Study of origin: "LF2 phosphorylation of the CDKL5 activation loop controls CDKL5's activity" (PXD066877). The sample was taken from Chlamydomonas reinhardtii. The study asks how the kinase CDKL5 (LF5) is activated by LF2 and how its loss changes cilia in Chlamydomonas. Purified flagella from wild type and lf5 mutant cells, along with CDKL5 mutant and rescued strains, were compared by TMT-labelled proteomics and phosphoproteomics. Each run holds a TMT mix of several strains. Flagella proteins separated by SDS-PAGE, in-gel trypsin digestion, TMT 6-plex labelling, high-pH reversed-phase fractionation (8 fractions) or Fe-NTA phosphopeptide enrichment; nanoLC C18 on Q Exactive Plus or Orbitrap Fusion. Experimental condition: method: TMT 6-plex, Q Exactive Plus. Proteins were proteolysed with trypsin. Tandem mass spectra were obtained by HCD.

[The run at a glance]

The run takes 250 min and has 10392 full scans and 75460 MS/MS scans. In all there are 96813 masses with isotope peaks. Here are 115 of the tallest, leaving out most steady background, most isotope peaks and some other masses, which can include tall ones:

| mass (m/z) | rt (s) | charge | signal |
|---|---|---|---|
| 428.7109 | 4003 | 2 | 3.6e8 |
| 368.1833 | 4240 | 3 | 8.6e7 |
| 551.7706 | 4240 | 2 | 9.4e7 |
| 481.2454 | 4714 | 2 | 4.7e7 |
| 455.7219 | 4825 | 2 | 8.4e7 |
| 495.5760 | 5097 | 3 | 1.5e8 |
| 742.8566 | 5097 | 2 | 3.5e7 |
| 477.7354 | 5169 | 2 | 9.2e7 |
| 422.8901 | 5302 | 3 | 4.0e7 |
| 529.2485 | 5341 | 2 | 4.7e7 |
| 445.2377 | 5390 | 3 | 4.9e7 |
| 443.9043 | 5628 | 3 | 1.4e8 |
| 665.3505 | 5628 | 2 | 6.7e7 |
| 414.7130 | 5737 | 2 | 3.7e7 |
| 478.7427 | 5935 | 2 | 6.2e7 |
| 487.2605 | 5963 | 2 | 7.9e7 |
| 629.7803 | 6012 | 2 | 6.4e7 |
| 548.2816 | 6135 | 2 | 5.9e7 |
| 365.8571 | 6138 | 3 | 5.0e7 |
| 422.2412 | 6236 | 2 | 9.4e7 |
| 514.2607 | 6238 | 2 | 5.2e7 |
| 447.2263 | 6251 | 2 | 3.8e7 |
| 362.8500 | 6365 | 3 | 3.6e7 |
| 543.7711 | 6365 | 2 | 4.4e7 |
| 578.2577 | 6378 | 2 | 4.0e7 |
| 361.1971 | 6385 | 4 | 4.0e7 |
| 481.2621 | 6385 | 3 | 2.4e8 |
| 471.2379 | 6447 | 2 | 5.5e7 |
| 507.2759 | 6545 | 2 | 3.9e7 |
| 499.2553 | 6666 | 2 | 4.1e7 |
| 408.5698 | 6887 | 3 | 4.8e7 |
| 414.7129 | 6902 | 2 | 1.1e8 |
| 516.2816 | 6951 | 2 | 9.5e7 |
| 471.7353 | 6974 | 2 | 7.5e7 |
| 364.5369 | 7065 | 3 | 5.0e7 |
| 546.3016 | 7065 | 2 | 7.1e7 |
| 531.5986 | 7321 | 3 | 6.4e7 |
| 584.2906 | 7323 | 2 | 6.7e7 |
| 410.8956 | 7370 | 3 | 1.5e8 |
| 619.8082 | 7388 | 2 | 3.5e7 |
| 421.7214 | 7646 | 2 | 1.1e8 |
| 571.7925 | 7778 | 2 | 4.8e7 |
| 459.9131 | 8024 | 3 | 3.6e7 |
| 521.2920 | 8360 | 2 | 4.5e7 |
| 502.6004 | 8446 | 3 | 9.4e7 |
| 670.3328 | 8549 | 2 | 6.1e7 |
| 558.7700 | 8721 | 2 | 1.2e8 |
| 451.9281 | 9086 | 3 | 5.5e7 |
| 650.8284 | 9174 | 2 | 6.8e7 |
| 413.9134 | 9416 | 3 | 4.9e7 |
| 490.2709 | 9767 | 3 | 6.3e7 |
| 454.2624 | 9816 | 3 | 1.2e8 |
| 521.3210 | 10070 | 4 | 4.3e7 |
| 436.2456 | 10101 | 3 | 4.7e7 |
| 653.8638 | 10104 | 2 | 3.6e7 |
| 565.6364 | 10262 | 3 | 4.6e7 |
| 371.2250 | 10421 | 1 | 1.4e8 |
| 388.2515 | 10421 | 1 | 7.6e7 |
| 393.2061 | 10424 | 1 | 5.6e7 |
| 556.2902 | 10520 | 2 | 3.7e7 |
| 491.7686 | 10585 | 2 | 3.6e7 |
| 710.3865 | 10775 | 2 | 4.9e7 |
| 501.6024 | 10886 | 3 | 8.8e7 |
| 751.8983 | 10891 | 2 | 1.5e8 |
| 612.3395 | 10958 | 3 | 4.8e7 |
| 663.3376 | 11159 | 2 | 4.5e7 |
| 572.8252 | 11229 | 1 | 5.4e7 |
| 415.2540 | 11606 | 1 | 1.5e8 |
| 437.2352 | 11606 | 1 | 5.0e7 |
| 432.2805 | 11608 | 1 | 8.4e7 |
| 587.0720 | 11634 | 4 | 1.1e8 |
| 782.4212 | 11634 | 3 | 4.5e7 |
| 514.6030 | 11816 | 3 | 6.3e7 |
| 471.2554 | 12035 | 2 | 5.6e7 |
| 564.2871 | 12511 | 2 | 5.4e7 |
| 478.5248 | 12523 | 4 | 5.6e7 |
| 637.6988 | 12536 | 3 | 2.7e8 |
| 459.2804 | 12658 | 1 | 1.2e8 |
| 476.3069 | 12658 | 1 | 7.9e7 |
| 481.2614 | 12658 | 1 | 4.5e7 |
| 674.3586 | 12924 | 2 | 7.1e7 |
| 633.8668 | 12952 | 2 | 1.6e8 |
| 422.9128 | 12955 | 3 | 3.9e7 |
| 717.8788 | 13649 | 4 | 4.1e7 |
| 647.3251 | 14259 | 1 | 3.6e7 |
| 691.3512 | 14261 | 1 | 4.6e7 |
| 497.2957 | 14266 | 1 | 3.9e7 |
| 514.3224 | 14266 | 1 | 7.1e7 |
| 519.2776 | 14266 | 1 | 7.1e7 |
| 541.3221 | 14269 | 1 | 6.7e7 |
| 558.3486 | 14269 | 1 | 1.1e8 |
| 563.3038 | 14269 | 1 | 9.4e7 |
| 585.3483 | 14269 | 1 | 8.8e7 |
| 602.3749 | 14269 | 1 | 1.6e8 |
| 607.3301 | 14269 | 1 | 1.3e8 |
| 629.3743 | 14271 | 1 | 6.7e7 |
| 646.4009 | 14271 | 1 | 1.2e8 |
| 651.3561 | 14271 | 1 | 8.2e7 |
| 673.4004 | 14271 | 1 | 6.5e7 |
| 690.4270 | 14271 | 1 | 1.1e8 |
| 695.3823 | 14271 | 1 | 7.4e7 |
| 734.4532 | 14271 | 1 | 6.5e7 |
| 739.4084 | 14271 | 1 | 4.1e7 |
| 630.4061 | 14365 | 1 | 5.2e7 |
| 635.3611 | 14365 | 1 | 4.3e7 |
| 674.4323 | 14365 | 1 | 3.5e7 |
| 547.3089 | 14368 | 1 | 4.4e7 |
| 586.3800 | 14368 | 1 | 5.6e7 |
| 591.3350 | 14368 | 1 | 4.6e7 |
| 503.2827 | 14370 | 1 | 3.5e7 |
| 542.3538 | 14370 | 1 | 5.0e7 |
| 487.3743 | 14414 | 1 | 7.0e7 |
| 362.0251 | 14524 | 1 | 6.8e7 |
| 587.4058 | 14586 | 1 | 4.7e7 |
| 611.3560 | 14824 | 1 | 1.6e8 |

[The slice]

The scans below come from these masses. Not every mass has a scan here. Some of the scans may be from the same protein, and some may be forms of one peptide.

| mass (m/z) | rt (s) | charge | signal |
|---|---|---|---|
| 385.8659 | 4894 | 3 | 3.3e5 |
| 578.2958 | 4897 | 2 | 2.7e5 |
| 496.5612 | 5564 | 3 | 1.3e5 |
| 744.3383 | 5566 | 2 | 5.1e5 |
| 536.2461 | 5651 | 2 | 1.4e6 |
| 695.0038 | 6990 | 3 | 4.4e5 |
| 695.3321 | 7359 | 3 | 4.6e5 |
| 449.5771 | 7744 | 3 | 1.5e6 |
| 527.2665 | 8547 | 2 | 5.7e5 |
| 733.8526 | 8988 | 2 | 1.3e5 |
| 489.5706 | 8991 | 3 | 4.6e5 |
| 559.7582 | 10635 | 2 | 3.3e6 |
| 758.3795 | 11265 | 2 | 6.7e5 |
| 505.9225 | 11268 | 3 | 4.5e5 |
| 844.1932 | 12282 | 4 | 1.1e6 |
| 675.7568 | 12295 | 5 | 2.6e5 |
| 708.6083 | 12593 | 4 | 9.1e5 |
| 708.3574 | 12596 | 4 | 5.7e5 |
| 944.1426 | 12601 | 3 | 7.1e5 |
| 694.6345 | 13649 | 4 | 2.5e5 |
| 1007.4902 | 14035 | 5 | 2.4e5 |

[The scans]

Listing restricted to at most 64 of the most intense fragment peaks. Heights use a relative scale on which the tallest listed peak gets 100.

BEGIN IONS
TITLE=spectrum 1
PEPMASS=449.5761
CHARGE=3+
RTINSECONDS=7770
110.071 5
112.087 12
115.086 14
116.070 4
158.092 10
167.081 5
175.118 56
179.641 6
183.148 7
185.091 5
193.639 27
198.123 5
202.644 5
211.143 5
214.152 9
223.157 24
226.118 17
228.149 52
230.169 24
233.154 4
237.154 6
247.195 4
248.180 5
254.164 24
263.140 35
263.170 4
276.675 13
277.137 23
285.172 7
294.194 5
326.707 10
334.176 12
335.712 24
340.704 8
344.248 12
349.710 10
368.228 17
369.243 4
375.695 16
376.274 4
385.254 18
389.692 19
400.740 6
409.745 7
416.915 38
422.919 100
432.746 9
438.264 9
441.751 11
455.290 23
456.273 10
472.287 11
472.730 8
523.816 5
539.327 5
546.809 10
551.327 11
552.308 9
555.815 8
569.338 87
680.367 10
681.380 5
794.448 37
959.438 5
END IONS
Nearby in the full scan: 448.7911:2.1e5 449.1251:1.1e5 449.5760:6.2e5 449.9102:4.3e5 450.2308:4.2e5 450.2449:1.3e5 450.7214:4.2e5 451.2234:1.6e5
Interpretation: (tmt)-RS(ph)PQPSPLR
Confidence in the match: near certain, 99%
Other candidates: none in contention
Peak annotations: y1+ 175.118 | y3+ 385.254 | y4+ 472.287 | y5+ 569.338 | y5++ 285.172 | y7+ 794.448 | b1++ 193.639 | b2++ 277.137 | b4++ 389.692 | y1-NH3+ 158.092 | y3-NH3+ 368.228 | y5-H2O+ 551.327 | y5-NH3+ 552.308 | y6-NH3+ 680.367 | b2-H3PO4+ 455.290 | b2-H3PO4++ 228.149 | b3-H3PO4++ 276.675 | b4-H3PO4++ 340.704 | b6-H3PO4++ 432.746 | b6-H2O++ 472.730 | parent-H3PO4+++ 416.915 | PS-H2O internal 167.081 | PL-CO internal 183.148 | PS internal 185.091 | PQ-CO internal 198.123 | PL internal 211.143 | PQ internal 226.118 | imm R-NH3 112.087 | cleaved tag 230.169

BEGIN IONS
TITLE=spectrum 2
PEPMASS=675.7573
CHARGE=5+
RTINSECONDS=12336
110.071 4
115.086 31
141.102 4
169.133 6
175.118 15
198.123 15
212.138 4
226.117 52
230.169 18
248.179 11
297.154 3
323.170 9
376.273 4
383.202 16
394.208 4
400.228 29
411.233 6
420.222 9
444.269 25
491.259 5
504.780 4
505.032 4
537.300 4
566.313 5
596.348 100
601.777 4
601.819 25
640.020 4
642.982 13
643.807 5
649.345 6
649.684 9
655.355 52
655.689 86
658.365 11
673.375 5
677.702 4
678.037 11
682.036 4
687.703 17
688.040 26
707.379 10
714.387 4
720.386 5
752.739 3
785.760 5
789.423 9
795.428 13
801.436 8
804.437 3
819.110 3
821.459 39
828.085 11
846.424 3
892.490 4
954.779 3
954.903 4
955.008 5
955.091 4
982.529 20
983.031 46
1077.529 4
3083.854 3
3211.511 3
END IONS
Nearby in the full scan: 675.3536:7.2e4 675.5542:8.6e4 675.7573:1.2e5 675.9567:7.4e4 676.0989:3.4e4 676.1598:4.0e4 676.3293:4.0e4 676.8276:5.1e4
Interpretation: (tmt)-AGGK(tmt)DGEELPQRPST(ph)PPPQAPQPVPQR at M+2
Confidence in the match: likely, 70%
Other candidates: (tmt)-AGGK(tmt)DGEELPQRPS(ph)TPPPQAPQPVPQR at M+2 (long shot, 20%)
Localization is not certain.
Peak annotations under the best match: y1+ 175.118 | y3+ 400.228 | y5+ 596.348 | y7+ 821.459 | y7++ 411.233 | y8+ 892.490 | b5++ 444.269 | b7++ 537.300 | b8++ 601.819 | b9++ 658.365 | b12+++ 566.313 | y3-NH3+ 383.202 | y6-NH3+ 707.379 | y7-NH3+ 804.437 | b15-H3PO4++ 982.529 | PQA internal 297.154 | PPQ internal 323.170 | PPQA internal 394.208 | PPPQ internal 420.222 | PPPQA internal 491.259 | cleaved tag 230.169 | b15-H3PO4++ M+1 983.031

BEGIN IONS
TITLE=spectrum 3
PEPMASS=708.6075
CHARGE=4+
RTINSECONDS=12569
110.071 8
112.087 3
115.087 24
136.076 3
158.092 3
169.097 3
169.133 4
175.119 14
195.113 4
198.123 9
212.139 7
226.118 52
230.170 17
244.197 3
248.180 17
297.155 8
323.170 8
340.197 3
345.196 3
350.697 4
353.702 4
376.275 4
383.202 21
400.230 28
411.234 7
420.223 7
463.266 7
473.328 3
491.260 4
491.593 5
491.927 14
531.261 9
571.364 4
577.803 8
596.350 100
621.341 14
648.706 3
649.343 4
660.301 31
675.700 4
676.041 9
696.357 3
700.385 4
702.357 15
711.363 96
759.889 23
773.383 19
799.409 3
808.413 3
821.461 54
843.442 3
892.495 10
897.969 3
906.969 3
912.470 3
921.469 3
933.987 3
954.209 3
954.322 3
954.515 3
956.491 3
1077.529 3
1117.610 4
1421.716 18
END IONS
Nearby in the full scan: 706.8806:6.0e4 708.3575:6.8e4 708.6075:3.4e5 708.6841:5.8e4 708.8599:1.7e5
Interpretation: (tmt)-DGEELPQRPST(ph)PPPQAPQPVPQR at M+1
Confidence in the match: likely, 75%
Other candidates: (tmt)-DGEELPQRPS(ph)TPPPQAPQPVPQR at M+1 (long shot, 25%)
Localization is not certain.
Peak annotations under the best match: y1+ 175.119 | y3+ 400.230 | y5+ 596.350 | y7+ 821.461 | y7++ 411.234 | y8+ 892.495 | y10+ 1117.610 | b1+ 345.196 | b3+ 531.261 | b4+ 660.301 | b5+ 773.383 | b8++ 577.803 | y1-NH3+ 158.092 | y3-NH3+ 383.202 | b11-H3PO4+ 1421.716 | b11-H3PO4++ 711.363 | b12-H3PO4++ 759.889 | b13-H3PO4++ 808.413 | b16-H3PO4++ 956.491 | AP internal 169.097 | PP internal 195.113 | PQ-CO internal 198.123 | PQ internal 226.118 | PQA internal 297.155 | PPQ internal 323.170 | PPPQ internal 420.223 | PPPQA internal 491.260 | imm R-NH3 112.087 | cleaved tag 230.170

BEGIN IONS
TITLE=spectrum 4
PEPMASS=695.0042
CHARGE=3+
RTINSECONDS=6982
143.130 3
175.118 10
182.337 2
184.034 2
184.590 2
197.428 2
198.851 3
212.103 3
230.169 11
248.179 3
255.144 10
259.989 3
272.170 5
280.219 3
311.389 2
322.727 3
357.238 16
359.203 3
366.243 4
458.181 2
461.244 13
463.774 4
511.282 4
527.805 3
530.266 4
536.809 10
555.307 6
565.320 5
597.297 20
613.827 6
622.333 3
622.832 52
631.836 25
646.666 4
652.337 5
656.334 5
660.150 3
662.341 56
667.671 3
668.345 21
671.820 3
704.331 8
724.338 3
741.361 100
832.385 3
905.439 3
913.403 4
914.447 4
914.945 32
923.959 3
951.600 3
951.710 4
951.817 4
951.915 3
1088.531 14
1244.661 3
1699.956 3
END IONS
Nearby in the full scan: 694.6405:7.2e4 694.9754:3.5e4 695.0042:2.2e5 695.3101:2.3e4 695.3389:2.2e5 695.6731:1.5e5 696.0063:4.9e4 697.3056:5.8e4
Interpretation: (tmt)-K(tmt)GSGS(ph)SQGDPNGNSPR
Confidence in the match: toss-up, 40%
Other candidates: (tmt)-K(tmt)GSGSS(ph)QGDPNGNSPR (long shot, 35%); (tmt)-K(tmt)GS(ph)GSSQGDPNGNSPR (long shot, 20%)
Localization is not certain.
Peak annotations under the best match: y1+ 175.118 | y2+ 272.170 | y3+ 359.203 | y5+ 530.266 | y7+ 741.361 | y9+ 913.403 | b2++ 322.727 | b3++ 366.243 | b9++ 671.820 | y2-NH3+ 255.144 | y7-NH3+ 724.338 | b3-H2O++ 357.238 | b7-H3PO4++ 536.809 | b8-H3PO4++ 565.320 | b9-H3PO4+ 1244.661 | b9-H3PO4++ 622.832 | parent-H3PO4+++ 662.341 | PN internal 212.103 | cleaved tag 230.169

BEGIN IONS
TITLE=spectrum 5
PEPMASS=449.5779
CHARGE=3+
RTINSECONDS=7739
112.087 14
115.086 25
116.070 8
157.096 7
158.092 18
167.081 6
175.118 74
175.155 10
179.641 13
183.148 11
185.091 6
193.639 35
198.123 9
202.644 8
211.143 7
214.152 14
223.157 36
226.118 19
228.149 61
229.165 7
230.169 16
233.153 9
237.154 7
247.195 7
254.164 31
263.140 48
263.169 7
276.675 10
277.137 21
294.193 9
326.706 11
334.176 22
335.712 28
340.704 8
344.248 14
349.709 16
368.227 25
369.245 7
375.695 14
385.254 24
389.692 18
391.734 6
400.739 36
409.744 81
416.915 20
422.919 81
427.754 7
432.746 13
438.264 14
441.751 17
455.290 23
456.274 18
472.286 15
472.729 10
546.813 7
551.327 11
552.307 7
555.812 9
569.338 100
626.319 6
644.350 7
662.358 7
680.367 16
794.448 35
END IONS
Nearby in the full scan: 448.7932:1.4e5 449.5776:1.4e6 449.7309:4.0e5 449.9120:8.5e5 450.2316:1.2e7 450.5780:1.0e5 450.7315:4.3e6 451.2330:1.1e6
The same precursor as scan 1. Shared peaks include that scan's b1++, b2++, b4++, y1+, y3+, y4+, y5+ and y7+.
Interpretation: (tmt)-RS(ph)PQPSPLR
Confidence in the match: near certain, 99%
Other candidates: none in contention
Peak annotations: y1+ 175.118 | y3+ 385.254 | y4+ 472.286 | y5+ 569.338 | y7+ 794.448 | b1++ 193.639 | b2++ 277.137 | b4++ 389.692 | y1-NH3+ 158.092 | y3-NH3+ 368.227 | y5-H2O+ 551.327 | y5-NH3+ 552.307 | y6-NH3+ 680.367 | b2-H3PO4+ 455.290 | b2-H3PO4++ 228.149 | b3-H3PO4++ 276.675 | b4-H3PO4++ 340.704 | b6-H3PO4++ 432.746 | b6-H2O++ 472.729 | parent-H3PO4+++ 416.915 | PS-CO internal 157.096 | PS-H2O internal 167.081 | PL-CO internal 183.148 | PS internal 185.091 | PQ-CO internal 198.123 | PL internal 211.143 | PQ internal 226.118 | imm R-NH3 112.087 | cleaved tag 230.169

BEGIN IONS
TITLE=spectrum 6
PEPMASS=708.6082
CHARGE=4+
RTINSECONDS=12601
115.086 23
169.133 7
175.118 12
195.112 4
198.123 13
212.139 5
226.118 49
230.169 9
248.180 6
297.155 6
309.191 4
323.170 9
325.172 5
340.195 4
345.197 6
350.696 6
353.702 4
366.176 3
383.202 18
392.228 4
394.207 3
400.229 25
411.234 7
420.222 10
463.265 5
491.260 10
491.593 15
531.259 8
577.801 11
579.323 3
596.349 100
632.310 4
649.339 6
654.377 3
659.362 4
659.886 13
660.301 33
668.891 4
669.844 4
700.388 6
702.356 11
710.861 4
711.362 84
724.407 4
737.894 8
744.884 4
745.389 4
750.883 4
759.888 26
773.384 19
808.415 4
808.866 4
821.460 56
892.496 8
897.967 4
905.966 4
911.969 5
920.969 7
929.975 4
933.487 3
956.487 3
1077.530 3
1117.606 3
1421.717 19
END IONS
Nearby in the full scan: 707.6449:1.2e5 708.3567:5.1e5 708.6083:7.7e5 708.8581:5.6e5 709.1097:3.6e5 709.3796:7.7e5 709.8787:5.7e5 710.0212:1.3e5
Interpretation: (tmt)-DGEELPQRPST(ph)PPPQAPQPVPQR at M+1
Confidence in the match: very likely, 95%
Other candidates: none in contention
Peak annotations: y1+ 175.118 | y3+ 400.229 | y5+ 596.349 | y6+ 724.407 | y7+ 821.460 | y7++ 411.234 | y8+ 892.496 | y10+ 1117.606 | b1+ 345.197 | b3+ 531.259 | b4+ 660.301 | b5+ 773.384 | b8++ 577.801 | b10++ 669.844 | y3-NH3+ 383.202 | y5-NH3+ 579.323 | b11-H3PO4+ 1421.717 | b11-H3PO4++ 711.362 | b12-H3PO4++ 759.888 | b13-H3PO4++ 808.415 | b15-H3PO4++ 920.969 | b16-H3PO4++ 956.487 | a4+ 632.310 | a5+ 745.389 | PP internal 195.112 | PQ-CO internal 198.123 | PQ internal 226.118 | PQA internal 297.155 | PPQ internal 323.170 | PPQA internal 394.207 | PPPQ internal 420.222 | PPPQA internal 491.260 | cleaved tag 230.169

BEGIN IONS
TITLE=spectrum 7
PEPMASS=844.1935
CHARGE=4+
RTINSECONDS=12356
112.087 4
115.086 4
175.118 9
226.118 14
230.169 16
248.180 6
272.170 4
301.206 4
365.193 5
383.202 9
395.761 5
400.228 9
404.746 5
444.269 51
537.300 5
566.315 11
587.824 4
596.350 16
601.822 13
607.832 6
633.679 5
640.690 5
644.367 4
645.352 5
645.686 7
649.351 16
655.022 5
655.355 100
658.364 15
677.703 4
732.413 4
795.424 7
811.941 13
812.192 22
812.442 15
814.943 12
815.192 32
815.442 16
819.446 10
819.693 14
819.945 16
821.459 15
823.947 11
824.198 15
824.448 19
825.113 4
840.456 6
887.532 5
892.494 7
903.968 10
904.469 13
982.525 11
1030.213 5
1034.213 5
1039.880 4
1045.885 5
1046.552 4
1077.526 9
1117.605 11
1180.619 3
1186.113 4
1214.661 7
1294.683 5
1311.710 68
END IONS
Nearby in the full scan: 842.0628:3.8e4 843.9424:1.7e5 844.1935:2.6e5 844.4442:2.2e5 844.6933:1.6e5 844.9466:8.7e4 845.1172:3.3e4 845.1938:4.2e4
Interpretation: (tmt)-AGGK(tmt)DGEELPQRPST(ph)PPPQAPQPVPQR at M+1
Confidence in the match: likely, 65%
Other candidates: (tmt)-AGGK(tmt)DGEELPQRPS(ph)TPPPQAPQPVPQR at M+1 (long shot, 35%)
Localization is not certain.
Peak annotations under the best match: y1+ 175.118 | y3+ 400.228 | y5+ 596.350 | y7+ 821.459 | y8+ 892.494 | y10+ 1117.605 | y11+ 1214.661 | y11++ 607.832 | y12+ 1311.710 | b1+ 301.206 | b5+ 887.532 | b5++ 444.269 | b7++ 537.300 | b8++ 601.822 | b9++ 658.364 | b12+++ 566.315 | y3-NH3+ 383.202 | y12-NH3+ 1294.683 | b12-NH3++ 840.456 | b15-H3PO4++ 982.525 | parent-H3PO4++++ 819.446 | PQ internal 226.118 | imm R-NH3 112.087 | cleaved tag 230.169 | parent-H3PO4++++ M+1 819.693 | parent-H3PO4++++ M+2 819.945

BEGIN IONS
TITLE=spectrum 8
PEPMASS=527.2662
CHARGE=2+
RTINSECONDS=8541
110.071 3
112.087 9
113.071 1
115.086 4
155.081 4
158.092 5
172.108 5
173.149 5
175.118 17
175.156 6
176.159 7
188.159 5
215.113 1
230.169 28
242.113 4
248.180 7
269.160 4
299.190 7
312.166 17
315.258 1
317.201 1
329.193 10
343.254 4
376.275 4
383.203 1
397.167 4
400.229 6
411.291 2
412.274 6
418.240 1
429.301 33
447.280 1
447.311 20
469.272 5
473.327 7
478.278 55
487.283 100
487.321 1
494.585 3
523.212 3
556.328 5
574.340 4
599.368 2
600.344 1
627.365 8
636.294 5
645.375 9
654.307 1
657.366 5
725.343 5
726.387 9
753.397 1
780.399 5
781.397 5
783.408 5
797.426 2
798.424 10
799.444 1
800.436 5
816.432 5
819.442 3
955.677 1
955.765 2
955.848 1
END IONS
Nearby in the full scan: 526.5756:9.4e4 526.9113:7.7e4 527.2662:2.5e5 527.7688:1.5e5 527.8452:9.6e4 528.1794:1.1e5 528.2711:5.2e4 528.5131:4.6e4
Interpretation: (tmt)-S(ph)GSLAPGR
Confidence in the match: near certain, 98%
Other candidates: none in contention
Peak annotations: y1+ 175.118 | y3+ 329.193 | y4+ 400.229 | y6+ 600.344 | y7+ 657.366 | b1+ 397.167 | b4+ 654.307 | b5+ 725.343 | y1-NH3+ 158.092 | y2-NH3+ 215.113 | y3-NH3+ 312.166 | y4-NH3+ 383.203 | b3-H2O+ 523.212 | b4-H3PO4+ 556.328 | b4-H2O+ 636.294 | b5-H3PO4+ 627.365 | parent-H3PO4++ 478.278 | imm R-NH3 112.087 | cleaved tag 230.169

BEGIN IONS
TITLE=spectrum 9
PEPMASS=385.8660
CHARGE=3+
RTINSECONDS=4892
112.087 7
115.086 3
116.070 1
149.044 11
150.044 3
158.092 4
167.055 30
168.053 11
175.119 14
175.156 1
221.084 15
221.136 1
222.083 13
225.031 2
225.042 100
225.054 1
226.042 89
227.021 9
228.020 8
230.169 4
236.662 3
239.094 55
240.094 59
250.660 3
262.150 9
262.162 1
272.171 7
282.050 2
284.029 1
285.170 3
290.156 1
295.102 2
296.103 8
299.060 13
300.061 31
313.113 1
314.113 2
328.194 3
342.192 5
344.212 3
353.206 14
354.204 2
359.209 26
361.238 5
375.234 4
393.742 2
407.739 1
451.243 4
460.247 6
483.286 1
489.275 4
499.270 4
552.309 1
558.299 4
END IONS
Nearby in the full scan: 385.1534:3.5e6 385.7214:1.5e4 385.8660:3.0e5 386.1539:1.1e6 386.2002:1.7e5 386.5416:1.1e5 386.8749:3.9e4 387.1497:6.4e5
Interpretation: (tmt)-NRS(ph)NLSR
Confidence in the match: very likely, 90%
Other candidates: none in contention
Peak annotations: y1+ 175.119 | y2+ 262.150 | y3+ 375.234 | y4+ 489.275 | b1+ 344.212 | b2++ 250.660 | y1-NH3+ 158.092 | y5-H3PO4+ 558.299 | b2-NH3+ 483.286 | b3-H3PO4++ 285.170 | b4-H3PO4++ 342.192 | parent-H3PO4+++ 353.206 | imm R-NH3 112.087 | cleaved tag 230.169

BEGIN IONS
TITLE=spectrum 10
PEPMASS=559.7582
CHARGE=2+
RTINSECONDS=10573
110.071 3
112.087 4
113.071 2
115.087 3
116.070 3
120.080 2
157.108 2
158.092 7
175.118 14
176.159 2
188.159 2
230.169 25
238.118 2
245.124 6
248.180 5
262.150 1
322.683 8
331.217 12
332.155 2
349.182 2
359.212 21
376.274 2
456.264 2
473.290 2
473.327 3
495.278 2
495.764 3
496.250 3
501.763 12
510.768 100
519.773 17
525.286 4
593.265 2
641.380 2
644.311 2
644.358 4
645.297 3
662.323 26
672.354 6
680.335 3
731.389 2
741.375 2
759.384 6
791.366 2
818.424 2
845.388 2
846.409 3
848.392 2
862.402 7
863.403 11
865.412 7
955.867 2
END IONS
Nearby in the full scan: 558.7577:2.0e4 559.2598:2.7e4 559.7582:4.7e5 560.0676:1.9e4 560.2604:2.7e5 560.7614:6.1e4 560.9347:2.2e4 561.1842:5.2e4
Interpretation: (tmt)-EPS(ph)FSSR
Confidence in the match: near certain, 99%
Other candidates: none in contention
Peak annotations: y1+ 175.118 | y2+ 262.150 | y3+ 349.182 | y4+ 496.250 | b1+ 359.212 | b2+ 456.264 | y1-H2O+ 157.108 | y1-NH3+ 158.092 | y2-NH3+ 245.124 | y3-NH3+ 332.155 | y6-H3PO4+ 662.323 | b3-H3PO4+ 525.286 | b4-H3PO4+ 672.354 | b5-H3PO4+ 759.384 | b6-H3PO4+ 846.409 | a1+ 331.217 | parent-H3PO4++ 510.768 | imm R-NH3 112.087 | imm F 120.080 | cleaved tag 230.169

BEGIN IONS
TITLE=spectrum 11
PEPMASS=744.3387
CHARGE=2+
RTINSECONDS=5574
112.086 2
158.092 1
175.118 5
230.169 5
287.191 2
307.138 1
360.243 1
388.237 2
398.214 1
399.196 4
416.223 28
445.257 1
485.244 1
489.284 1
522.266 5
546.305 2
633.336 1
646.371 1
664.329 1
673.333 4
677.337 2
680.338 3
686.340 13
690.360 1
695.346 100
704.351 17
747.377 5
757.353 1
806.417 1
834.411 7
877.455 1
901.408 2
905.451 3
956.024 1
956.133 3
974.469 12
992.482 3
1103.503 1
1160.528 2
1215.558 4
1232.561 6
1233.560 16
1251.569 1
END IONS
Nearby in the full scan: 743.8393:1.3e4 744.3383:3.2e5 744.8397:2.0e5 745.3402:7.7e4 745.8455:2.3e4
Interpretation: (tmt)-GTTGSGGSAS(ph)PGSR
Confidence in the match: near certain, 98%
Other candidates: none in contention
Peak annotations: y1+ 175.118 | y4+ 416.223 | b1+ 287.191 | b2+ 388.237 | b3+ 489.284 | b4+ 546.305 | b5+ 633.336 | b6+ 690.360 | b7+ 747.377 | b8+ 834.411 | b9+ 905.451 | y1-NH3+ 158.092 | y4-H2O+ 398.214 | y4-NH3+ 399.196 | y5-H3PO4+ 485.244 | y9-H3PO4+ 757.353 | y11-H3PO4+ 901.408 | y13-H3PO4+ 1103.503 | b10-H3PO4+ 974.469 | a2+ 360.243 | a8+ 806.417 | a9+ 877.455 | parent-H3PO4++ 695.346 | imm R-NH3 112.086 | cleaved tag 230.169

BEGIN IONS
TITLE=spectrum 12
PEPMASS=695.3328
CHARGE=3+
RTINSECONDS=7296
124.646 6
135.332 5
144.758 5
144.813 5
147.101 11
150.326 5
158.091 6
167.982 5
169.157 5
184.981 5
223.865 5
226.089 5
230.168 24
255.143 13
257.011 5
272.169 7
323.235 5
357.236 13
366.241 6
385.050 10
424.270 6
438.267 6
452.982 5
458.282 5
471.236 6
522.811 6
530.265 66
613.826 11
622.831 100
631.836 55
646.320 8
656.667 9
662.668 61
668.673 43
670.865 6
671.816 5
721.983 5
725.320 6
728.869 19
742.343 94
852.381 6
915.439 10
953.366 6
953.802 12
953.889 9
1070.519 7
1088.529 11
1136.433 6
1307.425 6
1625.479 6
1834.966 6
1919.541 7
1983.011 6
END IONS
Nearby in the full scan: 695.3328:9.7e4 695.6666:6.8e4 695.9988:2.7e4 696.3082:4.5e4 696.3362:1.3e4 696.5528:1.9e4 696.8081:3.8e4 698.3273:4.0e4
Interpretation: (tmt)-K(tmt)GSGSS(ph)QGDPN(deam)GNSPR
Confidence in the match: toss-up, 45%
Other candidates: none in contention
Peak annotations: y2+ 272.169 | y5+ 530.265 | y7+ 742.343 | b3++ 366.241 | b5++ 438.267 | b9++ 671.816 | y1-NH3+ 158.091 | y2-NH3+ 255.143 | y7-NH3+ 725.320 | b3-H2O++ 357.236 | b9-H3PO4++ 622.831 | b11-H3PO4++ 728.869 | parent-H3PO4+++ 662.668 | cleaved tag 230.168

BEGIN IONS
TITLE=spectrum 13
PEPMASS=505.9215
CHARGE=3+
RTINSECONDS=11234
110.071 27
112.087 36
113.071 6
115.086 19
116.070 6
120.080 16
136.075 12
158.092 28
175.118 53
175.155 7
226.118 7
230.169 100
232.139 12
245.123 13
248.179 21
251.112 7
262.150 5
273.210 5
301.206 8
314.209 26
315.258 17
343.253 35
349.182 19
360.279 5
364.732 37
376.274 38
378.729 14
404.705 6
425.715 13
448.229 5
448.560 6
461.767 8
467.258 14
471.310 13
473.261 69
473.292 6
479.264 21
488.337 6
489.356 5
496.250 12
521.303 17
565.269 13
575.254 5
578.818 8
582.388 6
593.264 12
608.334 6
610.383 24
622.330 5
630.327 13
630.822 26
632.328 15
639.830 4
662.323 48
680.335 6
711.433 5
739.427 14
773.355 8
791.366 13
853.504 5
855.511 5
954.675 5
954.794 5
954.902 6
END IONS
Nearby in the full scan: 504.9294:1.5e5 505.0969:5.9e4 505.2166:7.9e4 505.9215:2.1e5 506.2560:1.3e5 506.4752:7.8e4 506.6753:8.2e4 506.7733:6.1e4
Compared with scan 10, the neutral mass is about 397.24 Da heavier. The peaks in common include that scan's y1+, y2+, y3+ and y4+. Moved by the same mass: scan 10's b2+ to 853.504 (b5+ here).
Interpretation: (tmt)-LQREPS(ph)FSSR
Confidence in the match: near certain, 99%
Other candidates: none in contention
Peak annotations: y1+ 175.118 | y2+ 262.150 | y3+ 349.182 | y4+ 496.250 | b1+ 343.253 | b2+ 471.310 | b3++ 314.209 | b4++ 378.729 | b5+ 853.504 | y1-NH3+ 158.092 | y2-NH3+ 245.123 | y5-H3PO4+ 565.269 | y6-H3PO4+ 662.323 | y7-H3PO4+ 791.366 | b3-NH3+ 610.383 | b4-NH3+ 739.427 | b6-H3PO4++ 461.767 | b8-H3PO4++ 578.818 | b9-H3PO4++ 622.330 | a1+ 315.258 | parent-H3PO4+++ 473.261 | imm R-NH3 112.087 | imm F 120.080 | cleaved tag 230.169

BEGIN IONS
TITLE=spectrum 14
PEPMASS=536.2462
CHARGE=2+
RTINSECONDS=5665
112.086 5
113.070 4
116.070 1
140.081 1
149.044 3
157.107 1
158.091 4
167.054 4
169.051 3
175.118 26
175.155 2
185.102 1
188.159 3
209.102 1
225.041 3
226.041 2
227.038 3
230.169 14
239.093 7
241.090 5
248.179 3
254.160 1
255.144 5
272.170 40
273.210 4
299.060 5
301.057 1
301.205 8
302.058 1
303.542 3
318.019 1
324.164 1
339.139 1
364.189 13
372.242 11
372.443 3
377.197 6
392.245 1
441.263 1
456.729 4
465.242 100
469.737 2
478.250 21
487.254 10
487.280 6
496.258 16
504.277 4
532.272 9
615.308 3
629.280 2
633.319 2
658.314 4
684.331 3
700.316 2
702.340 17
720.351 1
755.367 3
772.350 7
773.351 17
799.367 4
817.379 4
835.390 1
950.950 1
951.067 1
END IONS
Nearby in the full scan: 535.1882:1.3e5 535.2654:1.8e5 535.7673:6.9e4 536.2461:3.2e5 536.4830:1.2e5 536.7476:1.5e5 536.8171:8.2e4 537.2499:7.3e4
Interpretation: (tmt)-AAC(cam)TS(ph)PR
Confidence in the match: near certain, 99%
Other candidates: none in contention
Peak annotations: y1+ 175.118 | y2+ 272.170 | b1+ 301.205 | b2+ 372.242 | b3+ 532.272 | b4+ 633.319 | y1-H2O+ 157.107 | y1-NH3+ 158.091 | y2-H2O+ 254.160 | y2-NH3+ 255.144 | b4-H2O+ 615.308 | b5-H3PO4+ 702.340 | a1+ 273.210 | a3+ 504.277 | parent-H3PO4++ 487.254 | imm R-NH3 112.086 | cleaved tag 230.169

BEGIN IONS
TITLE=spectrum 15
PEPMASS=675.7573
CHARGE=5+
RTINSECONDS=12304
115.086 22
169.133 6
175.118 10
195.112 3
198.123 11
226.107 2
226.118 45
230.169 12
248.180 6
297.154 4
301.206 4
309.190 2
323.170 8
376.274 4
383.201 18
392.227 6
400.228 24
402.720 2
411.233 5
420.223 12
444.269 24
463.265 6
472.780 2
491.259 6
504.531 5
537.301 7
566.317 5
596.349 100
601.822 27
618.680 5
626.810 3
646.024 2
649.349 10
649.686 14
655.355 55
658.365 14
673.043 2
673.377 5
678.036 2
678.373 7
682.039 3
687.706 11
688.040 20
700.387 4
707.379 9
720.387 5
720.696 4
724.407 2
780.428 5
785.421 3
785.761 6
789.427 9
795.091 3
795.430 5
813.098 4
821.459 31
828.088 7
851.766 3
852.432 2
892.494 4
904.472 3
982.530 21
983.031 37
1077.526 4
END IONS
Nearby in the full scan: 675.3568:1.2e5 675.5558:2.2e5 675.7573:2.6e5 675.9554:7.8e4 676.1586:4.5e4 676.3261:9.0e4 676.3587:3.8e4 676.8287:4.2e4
Interpretation: (tmt)-AGGK(tmt)DGEELPQRPST(ph)PPPQAPQPVPQR at M+2
Confidence in the match: likely, 75%
Other candidates: (tmt)-AGGK(tmt)DGEELPQRPS(ph)TPPPQAPQPVPQR at M+2 (long shot, 20%)
Localization is not certain.
Peak annotations under the best match: y1+ 175.118 | y3+ 400.228 | y5+ 596.349 | y6+ 724.407 | y7+ 821.459 | y7++ 411.233 | y8+ 892.494 | b1+ 301.206 | b5++ 444.269 | b6++ 472.780 | b7++ 537.301 | b8++ 601.822 | b9++ 658.365 | b12+++ 566.317 | y3-NH3+ 383.201 | y6-NH3+ 707.379 | y7-NH3++ 402.720 | b15-H3PO4++ 982.530 | PP internal 195.112 | PQ-CO internal 198.123 | PQ internal 226.118 | PQA internal 297.154 | PPQ internal 323.170 | PPPQ internal 420.223 | PPPQA internal 491.259 | cleaved tag 230.169 | b15-H3PO4++ M+1 983.031

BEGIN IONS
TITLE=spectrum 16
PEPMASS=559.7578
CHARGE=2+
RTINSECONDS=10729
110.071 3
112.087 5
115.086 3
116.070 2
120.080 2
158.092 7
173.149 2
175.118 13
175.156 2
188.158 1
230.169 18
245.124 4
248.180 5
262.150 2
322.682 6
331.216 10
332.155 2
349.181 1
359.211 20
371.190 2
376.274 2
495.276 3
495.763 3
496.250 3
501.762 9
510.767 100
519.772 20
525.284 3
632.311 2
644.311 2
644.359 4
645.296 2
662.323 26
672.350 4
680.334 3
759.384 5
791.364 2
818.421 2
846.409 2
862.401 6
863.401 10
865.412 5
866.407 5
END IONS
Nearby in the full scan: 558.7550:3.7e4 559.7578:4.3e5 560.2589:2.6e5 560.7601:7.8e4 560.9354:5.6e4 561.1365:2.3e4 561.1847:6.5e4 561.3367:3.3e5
The same precursor as scan 10, but 3 min later. The peaks in common include scan 10's b1+, y1+, y2+, y3+ and y4+.
Interpretation: (tmt)-EPS(ph)FSSR
Confidence in the match: near certain, 99%
Other candidates: none in contention
Peak annotations: y1+ 175.118 | y2+ 262.150 | y3+ 349.181 | y4+ 496.250 | b1+ 359.211 | y1-NH3+ 158.092 | y2-NH3+ 245.124 | y3-NH3+ 332.155 | y6-H3PO4+ 662.323 | b3-H3PO4+ 525.284 | b4-H3PO4+ 672.350 | b5-H3PO4+ 759.384 | b6-H3PO4+ 846.409 | a1+ 331.216 | parent-H3PO4++ 510.767 | imm R-NH3 112.087 | imm F 120.080 | cleaved tag 230.169

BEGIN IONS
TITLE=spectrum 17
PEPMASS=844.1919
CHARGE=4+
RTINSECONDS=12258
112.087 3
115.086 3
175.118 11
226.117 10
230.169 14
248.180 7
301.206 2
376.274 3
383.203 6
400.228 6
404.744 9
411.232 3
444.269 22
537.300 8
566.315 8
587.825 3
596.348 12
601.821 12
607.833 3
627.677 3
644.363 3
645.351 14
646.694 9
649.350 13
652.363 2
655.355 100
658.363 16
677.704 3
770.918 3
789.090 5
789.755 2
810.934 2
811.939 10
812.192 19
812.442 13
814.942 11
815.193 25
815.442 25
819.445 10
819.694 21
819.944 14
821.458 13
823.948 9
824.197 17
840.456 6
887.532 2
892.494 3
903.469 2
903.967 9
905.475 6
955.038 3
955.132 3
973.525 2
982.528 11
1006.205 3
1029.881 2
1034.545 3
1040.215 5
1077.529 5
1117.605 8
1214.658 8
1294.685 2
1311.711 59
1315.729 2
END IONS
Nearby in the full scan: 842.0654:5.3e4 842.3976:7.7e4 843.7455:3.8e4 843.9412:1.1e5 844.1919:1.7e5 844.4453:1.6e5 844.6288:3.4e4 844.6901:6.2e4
Interpretation: (tmt)-AGGK(tmt)DGEELPQRPST(ph)PPPQAPQPVPQR at M+1
Confidence in the match: likely, 65%
Other candidates: (tmt)-AGGK(tmt)DGEELPQRPS(ph)TPPPQAPQPVPQR at M+1 (long shot, 35%)
Localization is not certain.
Peak annotations under the best match: y1+ 175.118 | y3+ 400.228 | y5+ 596.348 | y7+ 821.458 | y7++ 411.232 | y8+ 892.494 | y10+ 1117.605 | y11+ 1214.658 | y11++ 607.833 | y12+ 1311.711 | b1+ 301.206 | b5+ 887.532 | b5++ 444.269 | b7++ 537.300 | b8++ 601.821 | b9+ 1315.729 | b9++ 658.363 | b11++ 770.918 | b12+++ 566.315 | b14+++ 627.677 | y3-NH3+ 383.203 | y12-NH3+ 1294.685 | b12-NH3++ 840.456 | b15-H3PO4++ 982.528 | parent-H3PO4++++ 819.445 | imm R-NH3 112.087 | cleaved tag 230.169 | parent-H3PO4++++ M+1 819.694 | parent-H3PO4++++ M+2 819.944

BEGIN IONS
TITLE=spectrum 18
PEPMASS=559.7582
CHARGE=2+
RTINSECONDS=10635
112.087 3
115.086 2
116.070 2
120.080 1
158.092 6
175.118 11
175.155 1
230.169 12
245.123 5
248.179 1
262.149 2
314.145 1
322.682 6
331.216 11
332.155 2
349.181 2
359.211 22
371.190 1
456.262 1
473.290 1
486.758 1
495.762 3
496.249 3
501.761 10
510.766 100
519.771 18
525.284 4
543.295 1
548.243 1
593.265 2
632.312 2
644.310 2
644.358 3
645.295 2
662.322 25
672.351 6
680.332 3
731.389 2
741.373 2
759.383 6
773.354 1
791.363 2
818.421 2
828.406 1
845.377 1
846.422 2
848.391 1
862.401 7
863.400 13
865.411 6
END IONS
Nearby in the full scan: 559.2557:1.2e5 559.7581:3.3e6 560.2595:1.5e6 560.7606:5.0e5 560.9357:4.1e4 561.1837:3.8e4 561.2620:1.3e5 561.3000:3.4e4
The same precursor as scan 10. Shared peaks include that scan's b1+, b2+, y1+, y2+, y3+ and y4+.
Interpretation: (tmt)-EPS(ph)FSSR
Confidence in the match: very likely, 90%
Other candidates: none in contention
Peak annotations: y1+ 175.118 | y2+ 262.149 | y3+ 349.181 | y4+ 496.249 | b1+ 359.211 | b2+ 456.262 | y1-NH3+ 158.092 | y2-NH3+ 245.123 | y3-NH3+ 332.155 | y6-H3PO4+ 662.322 | b3-H3PO4+ 525.284 | b4-H3PO4+ 672.351 | b5-H3PO4+ 759.383 | b6-H3PO4+ 846.422 | a1+ 331.216 | parent-H3PO4++ 510.766 | imm R-NH3 112.087 | imm F 120.080 | cleaved tag 230.169

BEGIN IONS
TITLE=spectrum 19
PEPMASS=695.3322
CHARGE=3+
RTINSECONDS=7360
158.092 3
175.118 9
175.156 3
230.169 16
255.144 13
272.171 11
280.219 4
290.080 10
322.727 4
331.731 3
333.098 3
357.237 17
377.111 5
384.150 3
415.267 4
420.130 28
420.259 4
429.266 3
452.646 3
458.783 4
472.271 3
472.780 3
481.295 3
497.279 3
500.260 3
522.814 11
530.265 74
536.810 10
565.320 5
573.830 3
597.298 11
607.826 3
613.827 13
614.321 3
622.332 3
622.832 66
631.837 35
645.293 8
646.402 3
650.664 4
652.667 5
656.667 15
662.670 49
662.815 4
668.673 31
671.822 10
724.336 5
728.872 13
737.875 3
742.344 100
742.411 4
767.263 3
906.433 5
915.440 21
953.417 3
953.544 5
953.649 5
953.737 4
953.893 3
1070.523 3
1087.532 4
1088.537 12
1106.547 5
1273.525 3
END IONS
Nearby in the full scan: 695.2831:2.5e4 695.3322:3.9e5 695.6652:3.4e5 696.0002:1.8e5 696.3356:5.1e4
Interpretation: (tmt)-K(tmt)GS(ph)GSSQGDPN(deam)GNSPR
Confidence in the match: very likely, 90%
Other candidates: none in contention
Peak annotations: y1+ 175.118 | y2+ 272.171 | y5+ 530.265 | y6+ 645.293 | y7+ 742.344 | y13+ 1273.525 | b2++ 322.727 | b9++ 671.822 | y1-NH3+ 158.092 | y2-NH3+ 255.144 | y7-H2O+ 724.336 | b3-H3PO4++ 357.237 | b5-H3PO4++ 429.266 | b6-H3PO4++ 472.780 | b7-H3PO4++ 536.810 | b8-H3PO4++ 565.320 | b9-H3PO4++ 622.832 | b9-H2O++ 662.815 | b11-H3PO4++ 728.872 | parent-H3PO4+++ 662.670 | PN(deam)GN internal 384.150 | cleaved tag 230.169

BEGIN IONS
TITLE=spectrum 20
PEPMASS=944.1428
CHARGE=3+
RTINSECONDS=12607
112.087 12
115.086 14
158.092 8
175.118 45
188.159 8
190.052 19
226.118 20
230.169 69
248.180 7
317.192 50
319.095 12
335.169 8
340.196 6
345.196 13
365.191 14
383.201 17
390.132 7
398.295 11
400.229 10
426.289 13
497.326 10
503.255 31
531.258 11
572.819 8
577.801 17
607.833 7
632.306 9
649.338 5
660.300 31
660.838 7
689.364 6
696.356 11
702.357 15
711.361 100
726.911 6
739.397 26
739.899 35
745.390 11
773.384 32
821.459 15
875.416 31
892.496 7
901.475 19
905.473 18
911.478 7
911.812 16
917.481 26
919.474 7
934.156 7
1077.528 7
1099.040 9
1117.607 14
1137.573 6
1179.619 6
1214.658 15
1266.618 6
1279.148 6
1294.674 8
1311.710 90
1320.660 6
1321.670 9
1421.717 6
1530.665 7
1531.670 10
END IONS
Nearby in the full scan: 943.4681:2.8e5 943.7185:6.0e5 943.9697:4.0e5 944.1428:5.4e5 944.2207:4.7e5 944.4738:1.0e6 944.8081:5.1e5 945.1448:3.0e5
Interpretation: (tmt)-DGEELPQRPS(ph)TPPPQAPQPVPQR
Confidence in the match: likely, 70%
Other candidates: (tmt)-DGEELPQRPST(ph)PPPQAPQPVPQR (long shot, 30%)
Localization is not certain.
Peak annotations under the best match: y1+ 175.118 | y3+ 400.229 | y7+ 821.459 | y8+ 892.496 | y10+ 1117.607 | y11+ 1214.658 | y11++ 607.833 | y12+ 1311.710 | b1+ 345.196 | b3+ 531.258 | b4+ 660.300 | b5+ 773.384 | b8++ 577.801 | y1-NH3+ 158.092 | y3-NH3+ 383.201 | y12-NH3+ 1294.674 | b8-NH3+ 1137.573 | b10-H3PO4+ 1320.660 | b10-H3PO4++ 660.838 | b11-H3PO4+ 1421.717 | b11-H3PO4++ 711.361 | a4+ 632.306 | a5+ 745.390 | parent-H3PO4+++ 911.478 | PQ internal 226.118 | imm R-NH3 112.087 | cleaved tag 230.169 | parent-H3PO4+++ M+1 911.812 | b10-H3PO4+ M+1 1321.670

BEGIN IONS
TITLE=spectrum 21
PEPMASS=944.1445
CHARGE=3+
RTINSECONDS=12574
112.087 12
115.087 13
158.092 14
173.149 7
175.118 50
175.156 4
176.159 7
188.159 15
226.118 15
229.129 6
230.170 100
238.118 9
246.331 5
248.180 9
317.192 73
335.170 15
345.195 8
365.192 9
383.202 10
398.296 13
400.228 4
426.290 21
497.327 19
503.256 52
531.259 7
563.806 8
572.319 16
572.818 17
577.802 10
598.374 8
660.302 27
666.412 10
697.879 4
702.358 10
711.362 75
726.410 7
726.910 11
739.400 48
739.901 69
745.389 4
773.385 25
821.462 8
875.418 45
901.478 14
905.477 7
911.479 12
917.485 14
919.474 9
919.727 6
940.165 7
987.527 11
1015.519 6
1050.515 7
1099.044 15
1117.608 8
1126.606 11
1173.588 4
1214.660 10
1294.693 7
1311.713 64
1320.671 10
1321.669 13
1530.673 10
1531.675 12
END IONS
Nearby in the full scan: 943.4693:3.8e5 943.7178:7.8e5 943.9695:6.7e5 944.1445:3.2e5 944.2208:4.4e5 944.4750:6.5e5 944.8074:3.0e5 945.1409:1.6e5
Interpretation: (tmt)-DGEELPQRPST(ph)PPPQAPQPVPQR
Confidence in the match: very likely, 90%
Other candidates: (tmt)-DGEELPQRPS(ph)TPPPQAPQPVPQR (long shot, 10%)
Localization is not certain.
Peak annotations under the best match: y1+ 175.118 | y3+ 400.228 | y7+ 821.462 | y10+ 1117.608 | y11+ 1214.660 | y12+ 1311.713 | b1+ 345.195 | b3+ 531.259 | b4+ 660.302 | b5+ 773.385 | b8++ 577.802 | y1-NH3+ 158.092 | y3-NH3+ 383.202 | y12-NH3+ 1294.693 | y13-H3PO4++ 697.879 | b10-H2O+ 1320.671 | b11-H3PO4++ 711.362 | a5+ 745.389 | parent-H3PO4+++ 911.479 | imm R-NH3 112.087 | cleaved tag 230.170 | b10-H2O+ M+1 1321.669

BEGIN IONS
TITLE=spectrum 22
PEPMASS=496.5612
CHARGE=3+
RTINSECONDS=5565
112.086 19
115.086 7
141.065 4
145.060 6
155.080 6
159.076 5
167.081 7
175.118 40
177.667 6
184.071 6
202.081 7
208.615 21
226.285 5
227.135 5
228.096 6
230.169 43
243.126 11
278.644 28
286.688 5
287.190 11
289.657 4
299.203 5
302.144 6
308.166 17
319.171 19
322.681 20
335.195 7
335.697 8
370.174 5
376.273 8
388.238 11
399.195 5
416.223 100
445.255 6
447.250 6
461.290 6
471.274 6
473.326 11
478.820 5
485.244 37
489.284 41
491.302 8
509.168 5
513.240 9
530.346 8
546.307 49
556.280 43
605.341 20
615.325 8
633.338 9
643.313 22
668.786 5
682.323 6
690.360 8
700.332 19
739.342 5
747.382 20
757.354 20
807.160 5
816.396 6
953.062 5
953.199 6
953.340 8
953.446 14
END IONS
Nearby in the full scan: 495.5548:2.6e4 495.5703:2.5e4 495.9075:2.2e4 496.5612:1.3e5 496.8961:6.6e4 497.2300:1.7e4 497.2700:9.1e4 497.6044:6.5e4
The same neutral mass as scan 11, in a different charge state and at about the same time. Recurring here: that scan's b2+, b3+, b4+, b5+, b6+, b7+, y1+ and y4+.
Interpretation: (tmt)-GTTGSGGSAS(ph)PGSR
Confidence in the match: near certain, 99%
Other candidates: none in contention
Peak annotations: y1+ 175.118 | y3+ 319.171 | y4+ 416.223 | y4++ 208.615 | b1+ 287.190 | b2+ 388.238 | b3+ 489.284 | b4+ 546.307 | b5+ 633.338 | b6+ 690.360 | b7+ 747.382 | y3-NH3+ 302.144 | y4-NH3+ 399.195 | y5-H3PO4+ 485.244 | y5-H3PO4++ 243.126 | y6-H3PO4+ 556.280 | y6-H3PO4++ 278.644 | y7-H3PO4+ 643.313 | y8-H3PO4+ 700.332 | y9-H3PO4+ 757.354 | b3-H2O+ 471.274 | b5-H2O+ 615.325 | b8-H2O+ 816.396 | a3+ 461.290 | a5+ 605.341 | TG-H2O internal 141.065 | GS internal 145.060 | PG internal 155.080 | TG internal 159.076 | GSG-H2O internal 184.071 | GSG internal 202.081 | imm R-NH3 112.086 | cleaved tag 230.169

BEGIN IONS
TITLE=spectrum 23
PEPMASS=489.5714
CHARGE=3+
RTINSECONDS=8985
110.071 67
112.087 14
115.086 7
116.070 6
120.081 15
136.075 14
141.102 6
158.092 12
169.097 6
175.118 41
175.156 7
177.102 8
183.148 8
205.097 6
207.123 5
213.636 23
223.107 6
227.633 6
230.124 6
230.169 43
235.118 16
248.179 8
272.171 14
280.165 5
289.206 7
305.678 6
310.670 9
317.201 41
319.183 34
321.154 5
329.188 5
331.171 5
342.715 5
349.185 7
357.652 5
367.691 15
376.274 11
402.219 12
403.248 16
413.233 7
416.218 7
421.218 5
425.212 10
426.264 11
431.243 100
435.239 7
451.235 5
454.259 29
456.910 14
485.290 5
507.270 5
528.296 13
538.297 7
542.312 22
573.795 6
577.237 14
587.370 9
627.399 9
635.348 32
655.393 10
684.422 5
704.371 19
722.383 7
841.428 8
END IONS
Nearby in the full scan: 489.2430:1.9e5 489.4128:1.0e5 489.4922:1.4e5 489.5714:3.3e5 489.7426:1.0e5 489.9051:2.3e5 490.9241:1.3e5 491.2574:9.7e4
Interpretation: (tmt)-SNPHS(ph)PISYR
Confidence in the match: near certain, 99%
Other candidates: none in contention
Peak annotations: y1+ 175.118 | y3+ 425.212 | y4+ 538.297 | y5+ 635.348 | b1+ 317.201 | b2+ 431.243 | b3+ 528.296 | y1-NH3+ 158.092 | y2-NH3+ 321.154 | y6-H3PO4+ 704.371 | y7-H3PO4+ 841.428 | y7-H3PO4++ 421.218 | b2-H2O+ 413.233 | b5-H3PO4++ 367.691 | b6-H3PO4++ 416.218 | a1+ 289.206 | a2+ 403.248 | parent-H3PO4+++ 456.910 | PH-CO internal 207.123 | PH internal 235.118 | imm H 110.071 | imm R-NH3 112.087 | imm Y 136.075 | cleaved tag 230.169

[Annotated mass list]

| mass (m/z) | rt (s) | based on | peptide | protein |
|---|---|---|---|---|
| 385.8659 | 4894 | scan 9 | (tmt)-NRS(ph)NLSR | Uncharacterized protein (A0A2K3CWV5) |
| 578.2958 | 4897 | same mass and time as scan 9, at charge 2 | (tmt)-NRS(ph)NLSR | Uncharacterized protein (A0A2K3CWV5) |
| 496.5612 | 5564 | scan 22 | (tmt)-GTTGSGGSAS(ph)PGSR | Uncharacterized protein (A0A2K3CWV5) |
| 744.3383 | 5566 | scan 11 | (tmt)-GTTGSGGSAS(ph)PGSR | Uncharacterized protein (A0A2K3CWV5) |
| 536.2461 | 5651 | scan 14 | (tmt)-AAC(cam)TS(ph)PR | Uncharacterized protein (A0A2K3E1W1) |
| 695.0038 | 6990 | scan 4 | (tmt)-K(tmt)GSGS(ph)SQGDPNGNSPR (site uncertain) | Uncharacterized protein (A0A2K3CWV5) |
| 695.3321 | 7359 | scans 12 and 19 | (tmt)-K(tmt)GS(ph)GSSQGDPN(deam)GNSPR | Uncharacterized protein (A0A2K3CWV5) |
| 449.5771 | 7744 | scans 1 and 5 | (tmt)-RS(ph)PQPSPLR | Uncharacterized protein (A0A2K3CWV5) |
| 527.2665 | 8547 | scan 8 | (tmt)-S(ph)GSLAPGR | Nephrocystin 3-like N-terminal domain-containing protein (A0A2K3DW96) |
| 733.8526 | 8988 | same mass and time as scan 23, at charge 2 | (tmt)-SNPHS(ph)PISYR | Uncharacterized protein (A0A2K3E1W1) |
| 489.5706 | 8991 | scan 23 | (tmt)-SNPHS(ph)PISYR | Uncharacterized protein (A0A2K3E1W1) |
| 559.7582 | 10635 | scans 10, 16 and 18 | (tmt)-EPS(ph)FSSR | Nephrocystin 3-like N-terminal domain-containing protein (A0A2K3DW96) |
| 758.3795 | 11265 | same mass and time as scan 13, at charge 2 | (tmt)-LQREPS(ph)FSSR | Nephrocystin 3-like N-terminal domain-containing protein (A0A2K3DW96) |
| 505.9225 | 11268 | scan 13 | (tmt)-LQREPS(ph)FSSR | Nephrocystin 3-like N-terminal domain-containing protein (A0A2K3DW96) |
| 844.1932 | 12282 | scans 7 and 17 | (tmt)-AGGK(tmt)DGEELPQRPST(ph)PPPQAPQPVPQR at M+1 (site uncertain) | Nephrocystin 3-like N-terminal domain-containing protein (A0A2K3DW96) |
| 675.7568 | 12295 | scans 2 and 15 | (tmt)-AGGK(tmt)DGEELPQRPST(ph)PPPQAPQPVPQR at M+2 (site uncertain) | Nephrocystin 3-like N-terminal domain-containing protein (A0A2K3DW96) |
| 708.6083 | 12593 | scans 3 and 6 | (tmt)-DGEELPQRPST(ph)PPPQAPQPVPQR at M+1 | Nephrocystin 3-like N-terminal domain-containing protein (A0A2K3DW96) |
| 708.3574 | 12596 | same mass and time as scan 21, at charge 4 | (tmt)-DGEELPQRPST(ph)PPPQAPQPVPQR (site uncertain) | Nephrocystin 3-like N-terminal domain-containing protein (A0A2K3DW96) |
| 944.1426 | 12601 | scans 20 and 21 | (tmt)-DGEELPQRPST(ph)PPPQAPQPVPQR (site uncertain) | Nephrocystin 3-like N-terminal domain-containing protein (A0A2K3DW96) |
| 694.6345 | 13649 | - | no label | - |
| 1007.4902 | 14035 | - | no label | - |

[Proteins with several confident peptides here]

- Scans 1, 4, 5, 9, 11, 19 and 22: 4 peptides of Uncharacterized protein (CHLRE_15g641451v5, A0A2K3CWV5). These scans cover residues 154-169, 199-207, 565-578 and 922-928 of its 937 residues. Scan 12 may belong here too.
- Scans 2, 3, 6, 7, 8, 10, 13, 15, 16, 17, 18, 20 and 21: 5 peptides of Nephrocystin 3-like N-terminal domain-containing protein (CHLRE_03g159350v5, A0A2K3DW96). These scans cover residues 224-233, 395-402 and 911-937 of its 3103 residues.
- Scans 14 and 23: 2 peptides of Uncharacterized protein (CHLRE_02g095144v5, A0A2K3E1W1). These scans cover residues 283-289 and 333-342 of its 863 residues.